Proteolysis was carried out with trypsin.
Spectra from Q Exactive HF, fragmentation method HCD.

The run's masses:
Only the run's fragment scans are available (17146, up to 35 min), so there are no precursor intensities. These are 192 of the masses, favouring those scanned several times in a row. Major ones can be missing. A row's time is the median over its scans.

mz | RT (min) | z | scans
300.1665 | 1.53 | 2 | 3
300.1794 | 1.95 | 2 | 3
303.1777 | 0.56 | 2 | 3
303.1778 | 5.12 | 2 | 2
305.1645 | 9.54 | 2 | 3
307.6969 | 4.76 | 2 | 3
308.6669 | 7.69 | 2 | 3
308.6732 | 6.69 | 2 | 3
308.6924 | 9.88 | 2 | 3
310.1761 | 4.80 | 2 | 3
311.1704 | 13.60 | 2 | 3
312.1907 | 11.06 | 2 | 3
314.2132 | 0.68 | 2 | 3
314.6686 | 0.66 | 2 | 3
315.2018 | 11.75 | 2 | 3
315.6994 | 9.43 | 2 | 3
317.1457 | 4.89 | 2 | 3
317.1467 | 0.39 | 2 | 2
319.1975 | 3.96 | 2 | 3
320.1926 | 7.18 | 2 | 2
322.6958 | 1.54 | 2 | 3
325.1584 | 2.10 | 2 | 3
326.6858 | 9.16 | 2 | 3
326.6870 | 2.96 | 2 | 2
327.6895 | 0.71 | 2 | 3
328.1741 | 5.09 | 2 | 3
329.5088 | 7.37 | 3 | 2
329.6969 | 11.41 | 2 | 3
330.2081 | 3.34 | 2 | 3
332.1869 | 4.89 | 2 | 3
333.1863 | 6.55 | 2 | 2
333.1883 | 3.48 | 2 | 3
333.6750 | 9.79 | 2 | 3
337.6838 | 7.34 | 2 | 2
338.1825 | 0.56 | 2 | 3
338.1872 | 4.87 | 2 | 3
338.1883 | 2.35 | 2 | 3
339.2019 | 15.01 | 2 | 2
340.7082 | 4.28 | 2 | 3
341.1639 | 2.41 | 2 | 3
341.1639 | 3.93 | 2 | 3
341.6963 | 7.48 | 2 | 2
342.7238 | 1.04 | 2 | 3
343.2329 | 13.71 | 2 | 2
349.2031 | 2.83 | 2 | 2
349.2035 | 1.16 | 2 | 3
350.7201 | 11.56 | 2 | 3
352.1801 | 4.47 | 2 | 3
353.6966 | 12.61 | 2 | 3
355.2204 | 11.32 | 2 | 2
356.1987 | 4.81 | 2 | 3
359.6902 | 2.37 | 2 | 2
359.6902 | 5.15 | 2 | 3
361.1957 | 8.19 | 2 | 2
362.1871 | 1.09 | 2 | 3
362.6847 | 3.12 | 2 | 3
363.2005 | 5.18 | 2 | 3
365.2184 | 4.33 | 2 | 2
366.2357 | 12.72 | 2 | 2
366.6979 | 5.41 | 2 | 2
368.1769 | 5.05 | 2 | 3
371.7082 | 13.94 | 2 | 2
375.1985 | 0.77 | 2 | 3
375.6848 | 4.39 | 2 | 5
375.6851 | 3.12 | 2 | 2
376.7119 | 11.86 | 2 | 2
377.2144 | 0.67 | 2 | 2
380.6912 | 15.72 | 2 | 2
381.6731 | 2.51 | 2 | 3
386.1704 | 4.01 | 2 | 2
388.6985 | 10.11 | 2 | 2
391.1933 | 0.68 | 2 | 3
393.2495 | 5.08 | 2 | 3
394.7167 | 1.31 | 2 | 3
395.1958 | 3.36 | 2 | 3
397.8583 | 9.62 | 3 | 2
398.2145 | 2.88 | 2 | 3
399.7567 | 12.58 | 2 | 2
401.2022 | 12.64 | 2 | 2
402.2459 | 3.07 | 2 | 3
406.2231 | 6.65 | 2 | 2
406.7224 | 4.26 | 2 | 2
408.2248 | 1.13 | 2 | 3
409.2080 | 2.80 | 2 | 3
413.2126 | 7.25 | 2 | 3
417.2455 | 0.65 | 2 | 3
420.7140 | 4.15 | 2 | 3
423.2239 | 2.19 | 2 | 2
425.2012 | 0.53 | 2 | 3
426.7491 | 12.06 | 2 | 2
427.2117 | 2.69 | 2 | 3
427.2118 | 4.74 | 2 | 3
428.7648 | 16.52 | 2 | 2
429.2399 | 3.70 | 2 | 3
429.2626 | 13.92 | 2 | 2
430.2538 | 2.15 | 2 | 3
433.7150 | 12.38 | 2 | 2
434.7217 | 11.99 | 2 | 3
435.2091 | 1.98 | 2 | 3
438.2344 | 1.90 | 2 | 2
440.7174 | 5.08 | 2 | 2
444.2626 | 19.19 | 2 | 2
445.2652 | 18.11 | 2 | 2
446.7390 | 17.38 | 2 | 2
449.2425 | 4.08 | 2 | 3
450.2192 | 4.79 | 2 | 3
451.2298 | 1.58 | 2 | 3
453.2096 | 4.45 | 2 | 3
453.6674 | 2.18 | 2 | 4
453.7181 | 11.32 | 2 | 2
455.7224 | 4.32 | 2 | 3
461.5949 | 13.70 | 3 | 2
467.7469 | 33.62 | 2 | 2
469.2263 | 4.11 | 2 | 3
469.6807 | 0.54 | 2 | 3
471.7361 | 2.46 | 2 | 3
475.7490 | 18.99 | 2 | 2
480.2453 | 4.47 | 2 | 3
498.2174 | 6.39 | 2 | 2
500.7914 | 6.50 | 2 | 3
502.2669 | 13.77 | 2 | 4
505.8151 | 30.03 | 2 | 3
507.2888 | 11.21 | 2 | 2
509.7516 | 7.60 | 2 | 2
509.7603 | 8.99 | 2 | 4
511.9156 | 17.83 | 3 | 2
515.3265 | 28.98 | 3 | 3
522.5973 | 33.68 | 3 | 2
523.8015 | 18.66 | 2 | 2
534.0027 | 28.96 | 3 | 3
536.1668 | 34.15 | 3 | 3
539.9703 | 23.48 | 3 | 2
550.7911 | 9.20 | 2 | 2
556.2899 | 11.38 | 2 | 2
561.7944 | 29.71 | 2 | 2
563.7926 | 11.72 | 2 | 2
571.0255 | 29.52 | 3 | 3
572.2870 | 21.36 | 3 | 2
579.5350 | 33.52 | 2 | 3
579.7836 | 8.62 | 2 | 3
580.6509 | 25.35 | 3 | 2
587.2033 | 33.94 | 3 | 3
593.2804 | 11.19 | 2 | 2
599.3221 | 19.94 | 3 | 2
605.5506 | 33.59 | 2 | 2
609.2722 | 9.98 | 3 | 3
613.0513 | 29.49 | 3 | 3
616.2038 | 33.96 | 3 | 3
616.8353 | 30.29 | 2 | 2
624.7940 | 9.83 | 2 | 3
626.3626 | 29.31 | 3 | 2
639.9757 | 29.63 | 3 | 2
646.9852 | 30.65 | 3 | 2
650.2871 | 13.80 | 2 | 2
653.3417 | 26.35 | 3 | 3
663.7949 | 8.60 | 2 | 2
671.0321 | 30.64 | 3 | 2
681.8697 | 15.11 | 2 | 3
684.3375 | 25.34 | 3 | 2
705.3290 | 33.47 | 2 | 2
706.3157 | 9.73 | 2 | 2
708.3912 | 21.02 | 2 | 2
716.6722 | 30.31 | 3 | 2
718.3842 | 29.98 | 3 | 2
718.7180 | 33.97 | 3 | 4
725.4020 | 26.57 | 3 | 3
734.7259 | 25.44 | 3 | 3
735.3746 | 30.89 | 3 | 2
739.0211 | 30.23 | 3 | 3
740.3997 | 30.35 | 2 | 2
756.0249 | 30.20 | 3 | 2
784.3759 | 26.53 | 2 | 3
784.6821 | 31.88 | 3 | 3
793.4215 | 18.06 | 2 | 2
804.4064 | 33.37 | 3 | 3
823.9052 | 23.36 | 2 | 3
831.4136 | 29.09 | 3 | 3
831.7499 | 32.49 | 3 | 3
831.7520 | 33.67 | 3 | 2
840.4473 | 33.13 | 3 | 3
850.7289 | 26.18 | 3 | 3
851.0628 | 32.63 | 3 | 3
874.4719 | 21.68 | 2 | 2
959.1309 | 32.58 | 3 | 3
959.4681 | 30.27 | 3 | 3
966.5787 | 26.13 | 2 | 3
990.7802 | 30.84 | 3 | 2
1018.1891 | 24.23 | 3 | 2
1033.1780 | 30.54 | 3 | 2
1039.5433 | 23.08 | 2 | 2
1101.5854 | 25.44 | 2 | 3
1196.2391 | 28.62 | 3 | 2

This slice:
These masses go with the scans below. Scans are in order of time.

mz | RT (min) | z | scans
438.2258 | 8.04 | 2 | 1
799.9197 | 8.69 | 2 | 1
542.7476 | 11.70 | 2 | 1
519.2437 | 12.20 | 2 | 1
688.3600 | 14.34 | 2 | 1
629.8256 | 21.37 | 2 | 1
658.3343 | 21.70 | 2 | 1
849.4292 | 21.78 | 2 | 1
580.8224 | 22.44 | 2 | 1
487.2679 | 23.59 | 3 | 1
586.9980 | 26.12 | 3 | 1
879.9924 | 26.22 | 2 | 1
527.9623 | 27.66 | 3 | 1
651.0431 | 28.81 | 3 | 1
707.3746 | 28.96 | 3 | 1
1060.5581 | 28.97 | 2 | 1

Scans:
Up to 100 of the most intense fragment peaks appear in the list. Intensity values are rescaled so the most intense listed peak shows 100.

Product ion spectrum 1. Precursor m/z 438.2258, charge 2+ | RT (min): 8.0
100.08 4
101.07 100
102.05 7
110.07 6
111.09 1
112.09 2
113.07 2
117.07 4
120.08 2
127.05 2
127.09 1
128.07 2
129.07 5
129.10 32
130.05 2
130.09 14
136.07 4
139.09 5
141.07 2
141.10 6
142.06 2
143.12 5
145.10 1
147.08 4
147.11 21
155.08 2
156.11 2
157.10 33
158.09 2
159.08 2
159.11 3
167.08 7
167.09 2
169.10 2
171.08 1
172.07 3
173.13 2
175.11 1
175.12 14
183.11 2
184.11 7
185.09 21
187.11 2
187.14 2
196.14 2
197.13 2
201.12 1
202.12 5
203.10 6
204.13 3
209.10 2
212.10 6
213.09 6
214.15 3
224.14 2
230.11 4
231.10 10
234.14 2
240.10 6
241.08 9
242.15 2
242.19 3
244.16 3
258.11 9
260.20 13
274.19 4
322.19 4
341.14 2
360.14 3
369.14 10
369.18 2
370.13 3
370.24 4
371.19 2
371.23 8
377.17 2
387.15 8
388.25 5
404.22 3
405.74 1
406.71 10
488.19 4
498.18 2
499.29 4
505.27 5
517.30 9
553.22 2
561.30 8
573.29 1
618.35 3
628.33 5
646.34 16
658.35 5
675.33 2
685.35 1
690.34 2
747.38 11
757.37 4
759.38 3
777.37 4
Peak assignments: 147.11 [y1] | 260.20 [y2] | 388.25 [y3] | 517.30 [y4] | 646.34 [y5] | 747.38 [y6] | 129.07 [b1] | 230.11 [b2] | 488.19 [b4] | 129.10 [y1-18] | 130.09 [y1-17] | 242.19 [y2-18] | 370.24 [y3-18] | 371.23 [y3-17] | 499.29 [y4-18] | 628.33 [y5-18] | 212.10 [b2-18] | 341.14 [b3-18] | 101.07 [a1] | 202.12 [a2] | 360.14 [int. TEE] | 369.14 [int. EEQ-18] | 371.19 [int. EQL] | 387.15 [int. EEQ] | 102.05 [immonium E]
Candidate: (cam)-ATEEQLK - 0.90

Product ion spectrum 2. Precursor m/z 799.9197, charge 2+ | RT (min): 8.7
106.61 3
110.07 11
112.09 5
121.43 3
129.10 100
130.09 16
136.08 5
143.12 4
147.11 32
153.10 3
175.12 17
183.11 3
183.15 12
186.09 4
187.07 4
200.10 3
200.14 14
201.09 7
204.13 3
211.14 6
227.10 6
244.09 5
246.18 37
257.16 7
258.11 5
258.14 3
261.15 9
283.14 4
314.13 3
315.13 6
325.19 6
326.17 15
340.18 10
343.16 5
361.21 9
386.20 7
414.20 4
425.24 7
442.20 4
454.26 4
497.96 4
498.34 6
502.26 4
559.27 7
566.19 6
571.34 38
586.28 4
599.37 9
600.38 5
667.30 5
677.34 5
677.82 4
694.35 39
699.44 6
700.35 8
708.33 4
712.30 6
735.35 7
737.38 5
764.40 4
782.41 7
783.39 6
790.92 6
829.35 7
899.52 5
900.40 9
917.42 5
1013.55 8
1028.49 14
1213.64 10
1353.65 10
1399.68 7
Peak assignments: 147.11 [y1] | 246.18 [y2] | 361.21 [y3] | 571.34 [y5] | 699.44 [y6] | 899.52 [y8] | 1013.55 [y9] | 1213.64 [y11] | 1399.68 [y13] | 700.35 [y13(2+)] | 764.40 [y14(2+)] | 200.14 [b2] | 257.16 [b3] | 386.20 [b4] | 586.28 [b6] | 829.35 [b8] | 900.40 [b9] | 1028.49 [b10] | 1353.65 [b13] | 677.34 [b13(2+)] | 129.10 [y1-18] | 130.09 [y1-17] | 183.11 [b2-17] | 442.20 [b9-17(2+)] | 790.92 [prec-18(2+)] | 258.11 [int. GEA] | 315.13 [int. AEN] | 326.17 [int. PID] | 425.24 [int. PIDV] | 454.26 [int. KPID]
Candidate: AKGEAENEAKPIDVK - 0.99

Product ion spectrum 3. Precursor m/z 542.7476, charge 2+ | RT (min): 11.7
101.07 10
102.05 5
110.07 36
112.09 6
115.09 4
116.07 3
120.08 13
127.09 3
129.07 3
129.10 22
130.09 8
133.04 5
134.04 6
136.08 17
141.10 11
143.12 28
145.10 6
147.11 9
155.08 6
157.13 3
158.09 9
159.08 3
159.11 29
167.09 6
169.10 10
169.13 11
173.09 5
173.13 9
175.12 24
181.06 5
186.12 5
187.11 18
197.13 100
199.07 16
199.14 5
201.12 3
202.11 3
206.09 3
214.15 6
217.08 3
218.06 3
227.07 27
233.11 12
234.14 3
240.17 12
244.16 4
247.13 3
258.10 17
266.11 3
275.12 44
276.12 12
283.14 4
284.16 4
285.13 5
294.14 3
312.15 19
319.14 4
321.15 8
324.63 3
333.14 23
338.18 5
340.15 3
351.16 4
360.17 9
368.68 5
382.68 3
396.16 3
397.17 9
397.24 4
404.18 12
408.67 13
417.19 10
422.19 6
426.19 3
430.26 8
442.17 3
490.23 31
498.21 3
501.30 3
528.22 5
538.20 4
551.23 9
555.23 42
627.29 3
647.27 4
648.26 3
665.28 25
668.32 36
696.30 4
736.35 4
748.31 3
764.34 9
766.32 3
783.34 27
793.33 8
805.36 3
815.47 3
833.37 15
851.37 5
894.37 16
Peak assignments: 134.04 [y1] | 233.11 [y2] | 275.12 [b2] | 422.19 [b3] | 551.23 [b4] | 276.12 [b4(2+)] | 665.28 [b5] | 333.14 [b5(2+)] | 764.34 [b6] | 382.68 [b6(2+)] | 851.37 [b7] | 426.19 [b7(2+)] | 404.18 [b3-18] | 647.27 [b5-18] | 648.26 [b5-17] | 324.63 [b5-17(2+)] | 833.37 [b7-18] | 417.19 [b7-18(2+)] | 247.13 [a2] | 736.35 [a6] | 528.22 [int. HFEN] | 102.05 [immonium E] | 110.07 [immonium H] | 120.08 [immonium F]
Candidate: HHFENVSVD selected as M+1 - 0.80; alternatively none of these - 0.20

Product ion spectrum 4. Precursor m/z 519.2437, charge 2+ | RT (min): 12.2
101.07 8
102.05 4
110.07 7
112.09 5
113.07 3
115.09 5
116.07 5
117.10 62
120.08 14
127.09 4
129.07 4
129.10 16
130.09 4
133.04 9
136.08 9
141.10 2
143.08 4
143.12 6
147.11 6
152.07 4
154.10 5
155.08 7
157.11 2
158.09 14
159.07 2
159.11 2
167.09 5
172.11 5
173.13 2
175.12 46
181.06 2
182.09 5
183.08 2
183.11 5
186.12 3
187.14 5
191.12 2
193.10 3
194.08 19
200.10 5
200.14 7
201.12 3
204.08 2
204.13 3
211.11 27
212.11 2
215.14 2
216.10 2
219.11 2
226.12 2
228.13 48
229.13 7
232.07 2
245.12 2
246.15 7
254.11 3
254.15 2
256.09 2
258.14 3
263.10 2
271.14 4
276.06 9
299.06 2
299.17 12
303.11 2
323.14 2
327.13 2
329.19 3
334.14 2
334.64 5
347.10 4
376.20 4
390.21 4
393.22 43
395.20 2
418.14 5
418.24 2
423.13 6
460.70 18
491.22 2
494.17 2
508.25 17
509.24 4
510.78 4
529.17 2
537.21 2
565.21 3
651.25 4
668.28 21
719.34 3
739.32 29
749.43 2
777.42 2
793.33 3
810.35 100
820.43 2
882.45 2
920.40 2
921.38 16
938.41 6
Peak assignments: 175.12 [y1] | 246.15 [y2] | 393.22 [y3] | 508.25 [y4] | 668.28 [y5] | 334.64 [y5(2+)] | 739.32 [y6] | 810.35 [y7] | 938.41 [y8] | 228.13 [b2] | 299.17 [b3] | 157.11 [y1-18] | 158.09 [y1-17] | 376.20 [y3-17] | 491.22 [y4-17] | 651.25 [y5-17] | 793.33 [y7-17] | 920.40 [y8-18] | 921.38 [y8-17] | 460.70 [y8-18(2+)] | 211.11 [b2-17] | 200.14 [a2] | 115.09 [int. AA-28] | 143.08 [int. AA] | 172.11 [int. QA-28] | 191.12 [int. FA-28] | 200.10 [int. QA] | 204.08 [int. AC(cam)-28] | 219.11 [int. FA] | 232.07 [int. AC(cam)] | 263.10 [int. DF] | 271.14 [int. QAA] | 276.06 [int. C(cam)D] | 303.11 [int. AAC(cam)] | 334.14 [int. DFA] | 347.10 [int. AC(cam)D] | 418.14 [int. AAC(cam)D] | 423.13 [int. C(cam)DF] | 494.17 [int. AC(cam)DF] | 101.07 [immonium Q] | 112.09 [immonium R-17] | 120.08 [immonium F] | 133.04 [immonium C(cam)]
Candidate: VQAAC(cam)DFAR - 0.99

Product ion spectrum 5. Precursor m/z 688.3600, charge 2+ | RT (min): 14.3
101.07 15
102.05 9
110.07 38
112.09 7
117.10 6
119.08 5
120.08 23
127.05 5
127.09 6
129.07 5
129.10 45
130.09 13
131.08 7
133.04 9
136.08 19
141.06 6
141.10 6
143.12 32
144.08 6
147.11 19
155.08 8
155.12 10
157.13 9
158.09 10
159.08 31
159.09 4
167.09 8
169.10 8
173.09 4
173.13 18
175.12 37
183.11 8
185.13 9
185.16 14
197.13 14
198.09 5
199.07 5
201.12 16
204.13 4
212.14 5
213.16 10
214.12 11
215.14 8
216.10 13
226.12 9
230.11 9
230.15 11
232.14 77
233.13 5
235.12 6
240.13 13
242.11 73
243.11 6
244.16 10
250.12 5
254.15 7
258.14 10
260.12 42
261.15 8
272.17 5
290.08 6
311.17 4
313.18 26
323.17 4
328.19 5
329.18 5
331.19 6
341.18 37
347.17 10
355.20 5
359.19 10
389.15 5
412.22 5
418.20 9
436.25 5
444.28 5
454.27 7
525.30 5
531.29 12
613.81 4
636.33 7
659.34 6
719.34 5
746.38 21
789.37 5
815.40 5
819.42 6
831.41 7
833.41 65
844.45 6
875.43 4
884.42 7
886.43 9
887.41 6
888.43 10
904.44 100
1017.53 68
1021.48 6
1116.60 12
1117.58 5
Peak assignments: 175.12 [y1] | 232.14 [y2] | 347.17 [y3] | 418.20 [y4] | 531.29 [y5] | 659.34 [y6] | 746.38 [y7] | 833.41 [y8] | 904.44 [y9] | 1017.53 [y10] | 1116.60 [y11] | 159.08 [b2] | 260.12 [b3] | 359.19 [b4] | 158.09 [y1-17] | 815.40 [y8-18] | 886.43 [y9-18] | 887.41 [y9-17] | 141.06 [b2-18] | 242.11 [b3-18] | 341.18 [b4-18] | 454.27 [b5-18] | 525.30 [b6-18] | 131.08 [a2] | 157.13 [int. LA-28] | 173.13 [int. TV-28] | 183.11 [int. TV-18] | 185.13 [int. LA] | 185.16 [int. VL-28] | 198.09 [int. SQ-18] | 201.12 [int. TV] | 213.16 [int. VL] | 216.10 [int. SQ] | 240.13 [int. GTV-18] | 258.14 [int. GTV] | 311.17 [int. SQL-18] | 313.18 [int. QLA] | 329.18 [int. SQL] | 101.07 [immonium Q] | 112.09 [immonium R-17]
Candidate: TGTVLASSQLADGR - 0.99

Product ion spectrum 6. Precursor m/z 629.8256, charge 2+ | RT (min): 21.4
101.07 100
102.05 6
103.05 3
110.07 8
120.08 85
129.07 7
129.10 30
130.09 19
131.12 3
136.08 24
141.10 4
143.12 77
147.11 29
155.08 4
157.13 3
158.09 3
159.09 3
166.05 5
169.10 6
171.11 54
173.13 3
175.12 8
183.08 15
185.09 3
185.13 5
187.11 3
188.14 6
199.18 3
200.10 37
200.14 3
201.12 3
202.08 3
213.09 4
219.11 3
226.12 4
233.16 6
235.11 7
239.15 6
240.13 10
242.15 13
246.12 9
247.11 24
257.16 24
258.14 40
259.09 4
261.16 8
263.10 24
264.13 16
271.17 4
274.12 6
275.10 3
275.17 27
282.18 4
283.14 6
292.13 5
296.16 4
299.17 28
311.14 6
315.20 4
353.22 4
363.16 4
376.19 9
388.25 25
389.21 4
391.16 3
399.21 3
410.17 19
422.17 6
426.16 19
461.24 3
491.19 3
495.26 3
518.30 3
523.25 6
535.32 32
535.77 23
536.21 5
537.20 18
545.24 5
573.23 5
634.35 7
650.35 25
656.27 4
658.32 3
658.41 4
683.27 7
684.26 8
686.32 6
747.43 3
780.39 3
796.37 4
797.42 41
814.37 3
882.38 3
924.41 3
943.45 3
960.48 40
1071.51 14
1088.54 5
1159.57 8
Peak assignments: 147.11 [y1] | 275.17 [y2] | 388.25 [y3] | 535.32 [y4] | 650.35 [y5] | 797.42 [y6] | 399.21 [y6(2+)] | 960.48 [y7] | 1088.54 [y8] | 1159.57 [y9] | 171.11 [b2] | 299.17 [b3] | 129.10 [y1-18] | 130.09 [y1-17] | 257.16 [y2-18] | 258.14 [y2-17] | 518.30 [y4-17] | 780.39 [y6-17] | 943.45 [y7-17] | 1071.51 [y8-17] | 535.77 [y8-18(2+)] | 143.12 [a2] | 271.17 [a3] | 200.10 [int. AQ] | 233.16 [int. FL-28] | 235.11 [int. FD-28] | 242.15 [int. LQ] | 261.16 [int. FL] | 263.10 [int. FD] | 264.13 [int. QY-28] | 283.14 [int. YF-28] | 292.13 [int. QY] | 311.14 [int. YF] | 363.16 [int. AQY] | 376.19 [int. DFL] | 389.21 [int. FLQ] | 410.17 [int. FDF] | 426.16 [int. YFD] | 523.25 [int. FDFL] | 573.23 [int. YFDF] | 101.07 [immonium Q] | 120.08 [immonium F] | 136.08 [immonium Y]
Candidate: VAQYFDFLQK - 0.99

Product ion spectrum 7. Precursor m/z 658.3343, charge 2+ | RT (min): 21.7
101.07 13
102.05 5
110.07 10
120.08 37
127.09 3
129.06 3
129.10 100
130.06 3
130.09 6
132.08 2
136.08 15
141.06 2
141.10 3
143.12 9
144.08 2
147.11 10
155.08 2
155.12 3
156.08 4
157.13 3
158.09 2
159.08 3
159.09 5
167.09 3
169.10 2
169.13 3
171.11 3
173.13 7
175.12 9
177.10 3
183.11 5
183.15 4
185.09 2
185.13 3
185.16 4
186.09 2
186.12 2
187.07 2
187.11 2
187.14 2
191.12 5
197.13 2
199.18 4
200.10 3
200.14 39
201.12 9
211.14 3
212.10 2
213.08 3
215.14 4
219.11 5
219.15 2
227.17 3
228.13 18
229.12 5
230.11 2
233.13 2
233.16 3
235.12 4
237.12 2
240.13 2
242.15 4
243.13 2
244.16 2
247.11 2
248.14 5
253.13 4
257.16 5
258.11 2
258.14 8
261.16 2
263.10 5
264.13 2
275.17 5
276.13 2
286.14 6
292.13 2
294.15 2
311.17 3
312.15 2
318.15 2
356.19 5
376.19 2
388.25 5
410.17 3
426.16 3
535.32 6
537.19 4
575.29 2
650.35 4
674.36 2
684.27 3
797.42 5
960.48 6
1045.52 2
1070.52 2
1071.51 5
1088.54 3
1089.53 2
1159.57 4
Compared with scan 6, this peptide measures about 57.02 Da heavier. The peaks in common include scan 6's y2, y3, y4, y5, y6, y7, y8 and y9. Shifted by that mass: scan 6's b2 to 228.13, b3 to 356.19.
Peak assignments: 147.11 [y1] | 275.17 [y2] | 388.25 [y3] | 535.32 [y4] | 650.35 [y5] | 797.42 [y6] | 960.48 [y7] | 1088.54 [y8] | 1159.57 [y9] | 228.13 [b2] | 356.19 [b3] | 130.09 [y1-17] | 257.16 [y2-18] | 258.14 [y2-17] | 1070.52 [y8-18] | 1071.51 [y8-17] | 129.10 [a1] | 200.14 [a2] | 200.10 [int. AQ] | 233.16 [int. FL-28] | 242.15 [int. LQ] | 261.16 [int. FL] | 263.10 [int. FD] | 264.13 [int. QY-28] | 292.13 [int. QY] | 376.19 [int. DFL] | 410.17 [int. FDF] | 426.16 [int. YFD] | 101.07 [immonium Q] | 120.08 [immonium F] | 136.08 [immonium Y]
Candidate: (cam)-VAQYFDFLQK - 0.85; alternatively none of these - 0.15

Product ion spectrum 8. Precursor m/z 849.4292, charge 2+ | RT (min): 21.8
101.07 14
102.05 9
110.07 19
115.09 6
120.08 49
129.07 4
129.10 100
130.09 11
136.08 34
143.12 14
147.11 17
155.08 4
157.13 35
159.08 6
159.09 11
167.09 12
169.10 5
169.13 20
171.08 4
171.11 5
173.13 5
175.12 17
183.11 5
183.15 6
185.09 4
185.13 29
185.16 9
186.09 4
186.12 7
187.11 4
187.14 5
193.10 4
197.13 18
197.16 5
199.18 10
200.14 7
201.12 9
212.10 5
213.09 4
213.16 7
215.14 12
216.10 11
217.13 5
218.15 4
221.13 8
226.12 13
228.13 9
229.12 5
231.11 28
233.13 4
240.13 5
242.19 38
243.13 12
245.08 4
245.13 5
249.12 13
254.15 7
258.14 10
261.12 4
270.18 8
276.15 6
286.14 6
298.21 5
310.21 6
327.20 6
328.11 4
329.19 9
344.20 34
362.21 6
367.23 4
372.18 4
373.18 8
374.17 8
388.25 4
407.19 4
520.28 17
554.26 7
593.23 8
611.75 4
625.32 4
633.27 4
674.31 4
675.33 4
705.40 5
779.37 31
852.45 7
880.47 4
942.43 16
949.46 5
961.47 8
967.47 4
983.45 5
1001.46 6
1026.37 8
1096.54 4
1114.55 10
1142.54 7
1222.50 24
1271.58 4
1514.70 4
Peak assignments: 147.11 [y1] | 276.15 [y2] | 407.19 [y3] | 554.26 [y4] | 779.37 [y6] | 942.43 [y7] | 1142.54 [y9] | 1271.58 [y10] | 185.13 [b2] | 298.21 [b3] | 129.10 [y1-18] | 130.09 [y1-17] | 258.14 [y2-18] | 625.32 [b6-18] | 157.13 [a2] | 372.18 [int. IEE] | 373.18 [int. PQF] | 633.27 [int. PQFME] | 101.07 [immonium Q] | 102.05 [immonium E] | 120.08 [immonium F] | 136.08 [immonium Y]
Candidate: ALIEESIYPQFMEK - 0.90

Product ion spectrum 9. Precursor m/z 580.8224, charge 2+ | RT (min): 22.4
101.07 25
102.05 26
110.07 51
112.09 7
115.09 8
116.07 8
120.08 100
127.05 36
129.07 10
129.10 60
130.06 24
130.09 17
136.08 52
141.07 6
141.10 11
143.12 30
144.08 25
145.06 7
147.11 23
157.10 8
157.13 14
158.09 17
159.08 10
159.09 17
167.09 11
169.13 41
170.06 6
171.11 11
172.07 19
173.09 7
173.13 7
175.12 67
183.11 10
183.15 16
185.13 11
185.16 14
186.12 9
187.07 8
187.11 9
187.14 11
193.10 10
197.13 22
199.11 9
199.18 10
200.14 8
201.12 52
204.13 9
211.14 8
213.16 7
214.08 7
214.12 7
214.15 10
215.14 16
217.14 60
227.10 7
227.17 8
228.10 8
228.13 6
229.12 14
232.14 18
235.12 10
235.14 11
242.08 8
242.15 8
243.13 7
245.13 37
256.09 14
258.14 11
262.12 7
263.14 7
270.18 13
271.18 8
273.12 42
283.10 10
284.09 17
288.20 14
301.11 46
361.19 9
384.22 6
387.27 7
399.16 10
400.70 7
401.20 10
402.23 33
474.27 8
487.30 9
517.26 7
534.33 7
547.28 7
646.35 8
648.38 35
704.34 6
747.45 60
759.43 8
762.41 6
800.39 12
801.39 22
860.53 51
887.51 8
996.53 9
Peak assignments: 175.12 [y1] | 288.20 [y2] | 387.27 [y3] | 534.33 [y4] | 648.38 [y5] | 747.45 [y6] | 860.53 [y7] | 172.07 [b1] | 301.11 [b2] | 158.09 [y1-17] | 271.18 [y2-17] | 283.10 [b2-18] | 284.09 [b2-17] | 144.08 [a1] | 273.12 [a2] | 361.19 [int. VNF] | 474.27 [int. IVNF] | 102.05 [immonium E] | 112.09 [immonium R-17] | 120.08 [immonium F]
Candidate: (cam)-NEIVNFVLR - 0.80; alternatively NE(cam)IVNFVLR - 0.05; alternatively none of these - 0.15

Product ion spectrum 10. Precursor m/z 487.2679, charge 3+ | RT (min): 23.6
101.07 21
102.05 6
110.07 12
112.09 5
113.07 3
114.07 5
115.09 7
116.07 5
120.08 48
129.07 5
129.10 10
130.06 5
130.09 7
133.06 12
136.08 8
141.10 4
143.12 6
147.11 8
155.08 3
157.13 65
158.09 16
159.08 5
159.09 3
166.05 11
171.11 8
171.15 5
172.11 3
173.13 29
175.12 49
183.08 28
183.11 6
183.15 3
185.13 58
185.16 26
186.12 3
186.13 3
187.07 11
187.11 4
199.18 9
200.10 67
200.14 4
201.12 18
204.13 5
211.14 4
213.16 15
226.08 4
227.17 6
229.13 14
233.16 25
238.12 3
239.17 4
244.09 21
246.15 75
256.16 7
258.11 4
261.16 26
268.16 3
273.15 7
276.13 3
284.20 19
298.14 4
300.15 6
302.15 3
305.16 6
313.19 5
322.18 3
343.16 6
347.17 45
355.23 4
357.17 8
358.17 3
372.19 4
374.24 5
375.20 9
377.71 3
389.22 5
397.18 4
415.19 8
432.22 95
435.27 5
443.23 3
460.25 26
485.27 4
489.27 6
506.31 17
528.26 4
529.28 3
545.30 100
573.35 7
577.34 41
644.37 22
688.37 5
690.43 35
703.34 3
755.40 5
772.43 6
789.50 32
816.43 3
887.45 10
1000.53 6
Peak assignments: 175.12 [y1] | 246.15 [y2] | 375.20 [y3] | 432.22 [y4] | 545.30 [y5] | 273.15 [y5(2+)] | 644.37 [y6] | 772.43 [y7] | 887.45 [y8] | 1000.53 [y9] | 200.10 [b2] | 347.17 [b3] | 460.25 [b4] | 816.43 [b7] | 158.09 [y1-17] | 229.13 [y2-17] | 358.17 [y3-17] | 415.19 [y4-17] | 755.40 [y7-17] | 377.71 [y7-18(2+)] | 183.08 [b2-17] | 443.23 [b4-17] | 172.11 [a2] | 143.12 [int. LG-28] | 159.08 [int. GE-28] | 171.11 [int. LG] | 185.16 [int. VL-28] | 187.07 [int. GE] | 199.18 [int. LI-28] | 213.16 [int. VL] | 227.17 [int. LI] | 233.16 [int. FL-28] | 244.09 [int. DQ] | 258.11 [int. GEA] | 261.16 [int. FL] | 276.13 [int. QF] | 300.15 [int. LGE] | 343.16 [int. DQV] | 357.17 [int. IDQ] | 374.24 [int. FLI] | 389.22 [int. QFL] | 489.27 [int. FLID] | 101.07 [immonium Q] | 102.05 [immonium E] | 112.09 [immonium R-17] | 120.08 [immonium F]
Candidate: AQFLIDQVLGEAR - 0.99

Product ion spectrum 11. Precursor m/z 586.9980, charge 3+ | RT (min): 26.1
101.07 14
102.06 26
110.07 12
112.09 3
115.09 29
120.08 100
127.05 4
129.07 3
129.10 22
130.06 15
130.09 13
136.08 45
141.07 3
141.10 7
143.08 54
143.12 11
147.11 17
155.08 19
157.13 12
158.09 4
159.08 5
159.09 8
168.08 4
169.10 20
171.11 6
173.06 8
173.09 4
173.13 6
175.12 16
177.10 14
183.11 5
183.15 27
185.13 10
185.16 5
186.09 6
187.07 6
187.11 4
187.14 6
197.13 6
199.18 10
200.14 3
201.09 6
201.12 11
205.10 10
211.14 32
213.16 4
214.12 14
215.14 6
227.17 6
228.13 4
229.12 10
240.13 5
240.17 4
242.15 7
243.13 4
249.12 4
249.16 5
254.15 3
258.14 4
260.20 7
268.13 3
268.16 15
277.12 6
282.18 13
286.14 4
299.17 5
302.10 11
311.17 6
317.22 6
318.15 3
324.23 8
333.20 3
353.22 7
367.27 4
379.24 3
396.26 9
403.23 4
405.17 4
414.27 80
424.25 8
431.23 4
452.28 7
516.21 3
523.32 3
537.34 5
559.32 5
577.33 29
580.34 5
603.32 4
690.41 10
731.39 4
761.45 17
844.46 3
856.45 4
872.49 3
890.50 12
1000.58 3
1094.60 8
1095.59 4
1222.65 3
Peak assignments: 147.11 [y1] | 260.20 [y2] | 317.22 [y3] | 414.27 [y4] | 577.33 [y5] | 690.41 [y6] | 761.45 [y7] | 890.50 [y8] | 1222.65 [y11] | 143.08 [b2] | 214.12 [b3] | 311.17 [b4] | 424.25 [b5] | 537.34 [b6] | 129.10 [y1-18] | 130.09 [y1-17] | 396.26 [y4-18] | 872.49 [y8-18] | 115.09 [a2] | 141.10 [int. AP-28] | 143.12 [int. GI-28] | 155.08 [int. PG] | 157.13 [int. AL-28] | 158.09 [int. QG-28] | 169.10 [int. AP] | 171.11 [int. GI] | 173.09 [int. EA-28] | 177.10 [int. GF-28] | 183.15 [int. PL-28] | 185.13 [int. AL] | 186.09 [int. QG] | 199.18 [int. LI-28] | 201.09 [int. EA] | 205.10 [int. GF] | 211.14 [int. PL] | 227.17 [int. LI] | 240.13 [int. AAP] | 242.15 [int. IQ] | 249.12 [int. FE-28] | 268.16 [int. PGI] | 277.12 [int. FE] | 282.18 [int. APL] | 299.17 [int. IQG] | 318.15 [int. YPG] | 324.23 [int. PLI] | 353.22 [int. AAPL] | 405.17 [int. GFEA] | 431.23 [int. LYPG] | 452.28 [int. PLIQ] | 101.07 [immonium Q] | 102.06 [immonium E] | 120.08 [immonium F] | 136.08 [immonium Y]
Candidate: AAAPLIQGFEALYPGIK - 0.99

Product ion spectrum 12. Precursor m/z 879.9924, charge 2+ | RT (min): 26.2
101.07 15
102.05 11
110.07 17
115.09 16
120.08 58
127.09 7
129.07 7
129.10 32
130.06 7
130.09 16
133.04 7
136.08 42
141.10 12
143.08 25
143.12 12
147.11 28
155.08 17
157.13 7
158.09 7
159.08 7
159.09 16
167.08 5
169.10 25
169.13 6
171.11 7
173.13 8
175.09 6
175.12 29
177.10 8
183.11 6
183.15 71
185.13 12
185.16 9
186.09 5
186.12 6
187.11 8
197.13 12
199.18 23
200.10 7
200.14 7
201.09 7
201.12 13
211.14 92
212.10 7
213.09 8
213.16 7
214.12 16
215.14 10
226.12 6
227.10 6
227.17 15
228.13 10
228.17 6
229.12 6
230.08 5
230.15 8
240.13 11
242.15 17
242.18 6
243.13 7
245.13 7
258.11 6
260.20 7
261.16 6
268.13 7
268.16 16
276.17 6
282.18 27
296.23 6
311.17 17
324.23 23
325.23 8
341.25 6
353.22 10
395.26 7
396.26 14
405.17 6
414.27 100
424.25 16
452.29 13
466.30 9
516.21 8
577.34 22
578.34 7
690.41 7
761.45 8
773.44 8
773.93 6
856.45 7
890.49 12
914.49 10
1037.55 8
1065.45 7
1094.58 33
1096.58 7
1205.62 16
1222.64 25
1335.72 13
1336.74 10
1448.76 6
The same neutral mass as scan 11, in a different charge state and at about the same time. Recurring here: that scan's y1, y2, y4, y5, y6, y7, y8 and y11.
Peak assignments: 147.11 [y1] | 260.20 [y2] | 414.27 [y4] | 577.34 [y5] | 690.41 [y6] | 761.45 [y7] | 890.49 [y8] | 1094.58 [y10] | 1222.64 [y11] | 1335.72 [y12] | 773.44 [y14(2+)] | 143.08 [b2] | 214.12 [b3] | 311.17 [b4] | 424.25 [b5] | 129.10 [y1-18] | 130.09 [y1-17] | 242.18 [y2-18] | 396.26 [y4-18] | 1205.62 [y11-17] | 115.09 [a2] | 186.12 [a3] | 240.13 [int. AAP] | 268.16 [int. PGI] | 282.18 [int. APL] | 324.23 [int. PLI] | 353.22 [int. AAPL] | 395.26 [int. APLI] | 405.17 [int. GFEA] | 452.29 [int. PLIQ] | 101.07 [immonium Q] | 102.05 [immonium E] | 120.08 [immonium F] | 136.08 [immonium Y]
Candidate: AAAPLIQGFEALYPGIK - 0.99

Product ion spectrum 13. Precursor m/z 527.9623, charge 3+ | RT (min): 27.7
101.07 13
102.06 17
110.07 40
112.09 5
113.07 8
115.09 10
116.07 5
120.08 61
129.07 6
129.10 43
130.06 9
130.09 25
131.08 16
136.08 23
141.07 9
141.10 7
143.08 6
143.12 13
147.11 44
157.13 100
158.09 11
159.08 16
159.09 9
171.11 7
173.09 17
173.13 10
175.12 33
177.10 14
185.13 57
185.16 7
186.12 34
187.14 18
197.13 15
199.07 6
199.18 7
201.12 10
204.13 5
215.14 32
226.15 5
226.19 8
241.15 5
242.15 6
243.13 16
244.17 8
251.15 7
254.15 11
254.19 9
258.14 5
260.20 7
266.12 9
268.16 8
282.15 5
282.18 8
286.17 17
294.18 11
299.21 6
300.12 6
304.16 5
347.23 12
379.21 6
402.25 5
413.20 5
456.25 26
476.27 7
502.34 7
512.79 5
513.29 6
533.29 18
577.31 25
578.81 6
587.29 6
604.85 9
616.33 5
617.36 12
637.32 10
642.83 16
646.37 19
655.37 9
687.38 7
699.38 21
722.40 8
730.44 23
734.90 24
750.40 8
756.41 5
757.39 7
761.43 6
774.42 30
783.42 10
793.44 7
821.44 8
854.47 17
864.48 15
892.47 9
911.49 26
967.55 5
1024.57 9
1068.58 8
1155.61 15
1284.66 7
Peak assignments: nothing assigned
Candidate: unidentified

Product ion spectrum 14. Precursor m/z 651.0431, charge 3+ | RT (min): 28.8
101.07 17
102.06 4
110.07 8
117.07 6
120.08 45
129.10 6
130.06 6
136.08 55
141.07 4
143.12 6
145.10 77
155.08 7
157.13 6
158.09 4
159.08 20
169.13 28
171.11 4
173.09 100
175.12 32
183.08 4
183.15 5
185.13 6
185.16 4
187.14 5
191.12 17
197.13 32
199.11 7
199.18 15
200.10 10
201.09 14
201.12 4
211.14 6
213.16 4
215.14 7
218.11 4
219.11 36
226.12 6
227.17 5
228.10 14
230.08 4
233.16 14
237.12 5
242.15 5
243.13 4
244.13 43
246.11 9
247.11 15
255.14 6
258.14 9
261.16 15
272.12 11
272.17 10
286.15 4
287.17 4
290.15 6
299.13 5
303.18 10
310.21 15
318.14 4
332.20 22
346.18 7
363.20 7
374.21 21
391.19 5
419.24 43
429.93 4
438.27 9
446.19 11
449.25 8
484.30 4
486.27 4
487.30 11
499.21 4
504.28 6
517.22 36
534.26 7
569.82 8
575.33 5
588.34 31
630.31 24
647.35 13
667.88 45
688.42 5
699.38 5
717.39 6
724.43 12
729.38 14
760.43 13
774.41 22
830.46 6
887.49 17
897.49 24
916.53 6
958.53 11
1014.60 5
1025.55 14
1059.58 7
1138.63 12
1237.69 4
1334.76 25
Peak assignments: 175.12 [y1] | 272.17 [y2] | 419.24 [y3] | 534.26 [y4] | 647.35 [y5] | 760.43 [y6] | 897.49 [y7] | 449.25 [y7(2+)] | 1025.55 [y8] | 1138.63 [y9] | 569.82 [y9(2+)] | 1237.69 [y10] | 1334.76 [y11] | 667.88 [y11(2+)] | 724.43 [y12(2+)] | 173.09 [b2] | 244.13 [b3] | 391.19 [b4] | 504.28 [b5] | 158.09 [y1-17] | 255.14 [y2-17] | 916.53 [y16-18(2+)] | 155.08 [b2-18] | 226.12 [b3-18] | 486.27 [b5-18] | 145.10 [a2] | 363.20 [a4] | 169.13 [int. PV-28] | 183.15 [int. LP-28] | 185.16 [int. VL-28] | 191.12 [int. AF-28] | 197.13 [int. PV] | 199.18 [int. LL-28] | 211.14 [int. LP] | 213.16 [int. VL] | 219.11 [int. AF] | 227.17 [int. LL] | 233.16 [int. FL-28] | 242.15 [int. LQ] | 261.16 [int. FL] | 290.15 [int. AAF] | 310.21 [int. LPV] | 332.20 [int. AFL] | 438.27 [int. PVLQ] | 575.33 [int. PVLQH] | 688.42 [int. PVLQHL] | 101.07 [immonium Q] | 110.07 [immonium H] | 120.08 [immonium F]
Candidate: TAAFLLPVLQHLLDFPR - 0.99

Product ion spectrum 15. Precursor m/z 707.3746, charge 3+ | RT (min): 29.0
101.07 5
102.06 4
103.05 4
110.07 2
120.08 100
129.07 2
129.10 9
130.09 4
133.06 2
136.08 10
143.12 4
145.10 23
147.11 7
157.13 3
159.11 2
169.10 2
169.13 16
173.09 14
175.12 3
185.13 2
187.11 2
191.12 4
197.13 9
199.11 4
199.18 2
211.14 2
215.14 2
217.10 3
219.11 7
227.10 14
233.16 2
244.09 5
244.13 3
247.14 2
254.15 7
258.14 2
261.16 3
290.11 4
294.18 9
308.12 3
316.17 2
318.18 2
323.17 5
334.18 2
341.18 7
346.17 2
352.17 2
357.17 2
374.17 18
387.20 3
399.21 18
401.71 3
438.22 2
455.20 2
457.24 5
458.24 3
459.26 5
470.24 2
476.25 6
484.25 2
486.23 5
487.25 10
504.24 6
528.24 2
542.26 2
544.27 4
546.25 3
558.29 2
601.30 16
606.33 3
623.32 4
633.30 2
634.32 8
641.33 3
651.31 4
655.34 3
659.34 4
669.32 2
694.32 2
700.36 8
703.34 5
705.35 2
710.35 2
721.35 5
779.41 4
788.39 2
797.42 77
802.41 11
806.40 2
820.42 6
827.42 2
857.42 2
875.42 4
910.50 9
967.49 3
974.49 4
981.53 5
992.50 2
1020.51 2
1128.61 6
Peak assignments: 147.11 [y1] | 294.18 [y2] | 457.24 [y3] | 544.27 [y4] | 601.30 [y5] | 700.36 [y6] | 797.42 [y7] | 399.21 [y7(2+)] | 910.50 [y8] | 981.53 [y9] | 1128.61 [y10] | 173.09 [b2] | 546.25 [b5] | 659.34 [b6] | 806.40 [b7] | 992.50 [b9] | 129.10 [y1-18] | 130.09 [y1-17] | 779.41 [y7-18] | 528.24 [b5-18] | 641.33 [b6-18] | 788.39 [b7-18] | 875.42 [b8-18] | 974.49 [b9-18] | 145.10 [a2] | 157.13 [int. AI-28] | 159.11 [int. SV-28] | 169.10 [int. AP] | 169.13 [int. PV-28] | 185.13 [int. AI] | 187.11 [int. SV] | 191.12 [int. FA-28] | 197.13 [int. PV] | 199.11 [int. PE-28] | 211.14 [int. IP] | 219.11 [int. FA] | 227.10 [int. PE] | 233.16 [int. FI-28] | 244.13 [int. VGS] | 247.14 [int. VF] | 254.15 [int. PVG] | 261.16 [int. FI] | 290.11 [int. GSY-18] | 308.12 [int. GSY] | 316.17 [int. FSV-18] | 318.18 [int. VFA] | 334.18 [int. FSV] | 341.18 [int. PVGS] | 374.17 [int. PEF] | 487.25 [int. PEFI] | 504.24 [int. PVGSY] | 634.32 [int. PEFIF] | 651.31 [int. PVGSYF] | 721.35 [int. PEFIFS] | 102.06 [immonium E] | 120.08 [immonium F] | 136.08 [immonium Y]
Candidate: TAPEFIFSVFAIPVGSYFK - 0.99

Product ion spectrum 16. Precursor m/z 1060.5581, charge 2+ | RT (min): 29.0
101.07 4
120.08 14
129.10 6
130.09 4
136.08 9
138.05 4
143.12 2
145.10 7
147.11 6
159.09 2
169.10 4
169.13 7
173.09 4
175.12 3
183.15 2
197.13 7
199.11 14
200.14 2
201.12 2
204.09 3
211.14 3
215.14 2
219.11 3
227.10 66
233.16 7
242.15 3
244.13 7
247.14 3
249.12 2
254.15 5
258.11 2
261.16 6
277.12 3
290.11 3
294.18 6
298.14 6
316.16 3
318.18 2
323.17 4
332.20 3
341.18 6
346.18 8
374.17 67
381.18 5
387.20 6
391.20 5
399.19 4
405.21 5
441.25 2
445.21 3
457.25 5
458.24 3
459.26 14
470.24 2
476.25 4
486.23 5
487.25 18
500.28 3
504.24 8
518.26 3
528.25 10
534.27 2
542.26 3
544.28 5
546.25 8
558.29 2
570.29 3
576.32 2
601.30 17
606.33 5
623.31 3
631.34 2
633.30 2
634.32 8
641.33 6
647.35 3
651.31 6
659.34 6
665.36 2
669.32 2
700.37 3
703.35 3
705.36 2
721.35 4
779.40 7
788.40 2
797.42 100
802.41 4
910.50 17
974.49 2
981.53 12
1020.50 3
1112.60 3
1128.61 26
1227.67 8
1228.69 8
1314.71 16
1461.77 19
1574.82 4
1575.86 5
Same neutral mass as scan 15, in a different charge state and at about the same time. Recurring here: that scan's y3, y4, y5, y6, y7, y8, y9 and y10.
Peak assignments: 147.11 [y1] | 294.18 [y2] | 457.25 [y3] | 544.28 [y4] | 601.30 [y5] | 700.37 [y6] | 797.42 [y7] | 910.50 [y8] | 981.53 [y9] | 1128.61 [y10] | 1227.67 [y11] | 1314.71 [y12] | 1461.77 [y13] | 173.09 [b2] | 399.19 [b4] | 546.25 [b5] | 659.34 [b6] | 129.10 [y1-18] | 130.09 [y1-17] | 779.40 [y7-18] | 381.18 [b4-18] | 528.25 [b5-18] | 641.33 [b6-18] | 788.40 [b7-18] | 974.49 [b9-18] | 145.10 [a2] | 242.15 [a3] | 518.26 [a5] | 631.34 [a6] | 169.10 [int. AP] | 169.13 [int. PV-28] | 183.15 [int. IP-28] | 197.13 [int. PV] | 199.11 [int. PE-28] | 211.14 [int. IP] | 219.11 [int. FA] | 227.10 [int. PE] | 233.16 [int. FI-28] | 244.13 [int. VGS] | 247.14 [int. VF] | 249.12 [int. EF-28] | 254.15 [int. PVG] | 261.16 [int. FI] | 277.12 [int. EF] | 298.14 [int. APE] | 318.18 [int. VFA] | 332.20 [int. FAI] | 341.18 [int. PVGS] | 374.17 [int. PEF] | 405.21 [int. SVFA] | 445.21 [int. APEF] | 487.25 [int. PEFI] | 504.24 [int. PVGSY] | 634.32 [int. PEFIF] | 651.31 [int. PVGSYF] | 721.35 [int. PEFIFS] | 120.08 [immonium F] | 136.08 [immonium Y]
Candidate: TAPEFIFSVFAIPVGSYFK - 0.99

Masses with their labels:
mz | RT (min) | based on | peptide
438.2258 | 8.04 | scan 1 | (cam)-ATEEQLK
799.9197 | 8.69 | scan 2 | AKGEAENEAKPIDVK
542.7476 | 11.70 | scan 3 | HHFENVSVD selected as M+1 (uncertain)
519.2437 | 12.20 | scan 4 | VQAAC(cam)DFAR
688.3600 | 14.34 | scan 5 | TGTVLASSQLADGR
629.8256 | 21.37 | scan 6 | VAQYFDFLQK
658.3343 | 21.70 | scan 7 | (cam)-VAQYFDFLQK
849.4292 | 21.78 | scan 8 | ALIEESIYPQFMEK
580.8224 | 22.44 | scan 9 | (cam)-NEIVNFVLR (site uncertain)
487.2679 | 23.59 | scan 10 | AQFLIDQVLGEAR
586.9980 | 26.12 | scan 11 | AAAPLIQGFEALYPGIK
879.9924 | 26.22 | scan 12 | AAAPLIQGFEALYPGIK
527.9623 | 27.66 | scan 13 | not assigned
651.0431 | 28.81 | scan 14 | TAAFLLPVLQHLLDFPR
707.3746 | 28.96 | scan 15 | TAPEFIFSVFAIPVGSYFK
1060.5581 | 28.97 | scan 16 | TAPEFIFSVFAIPVGSYFK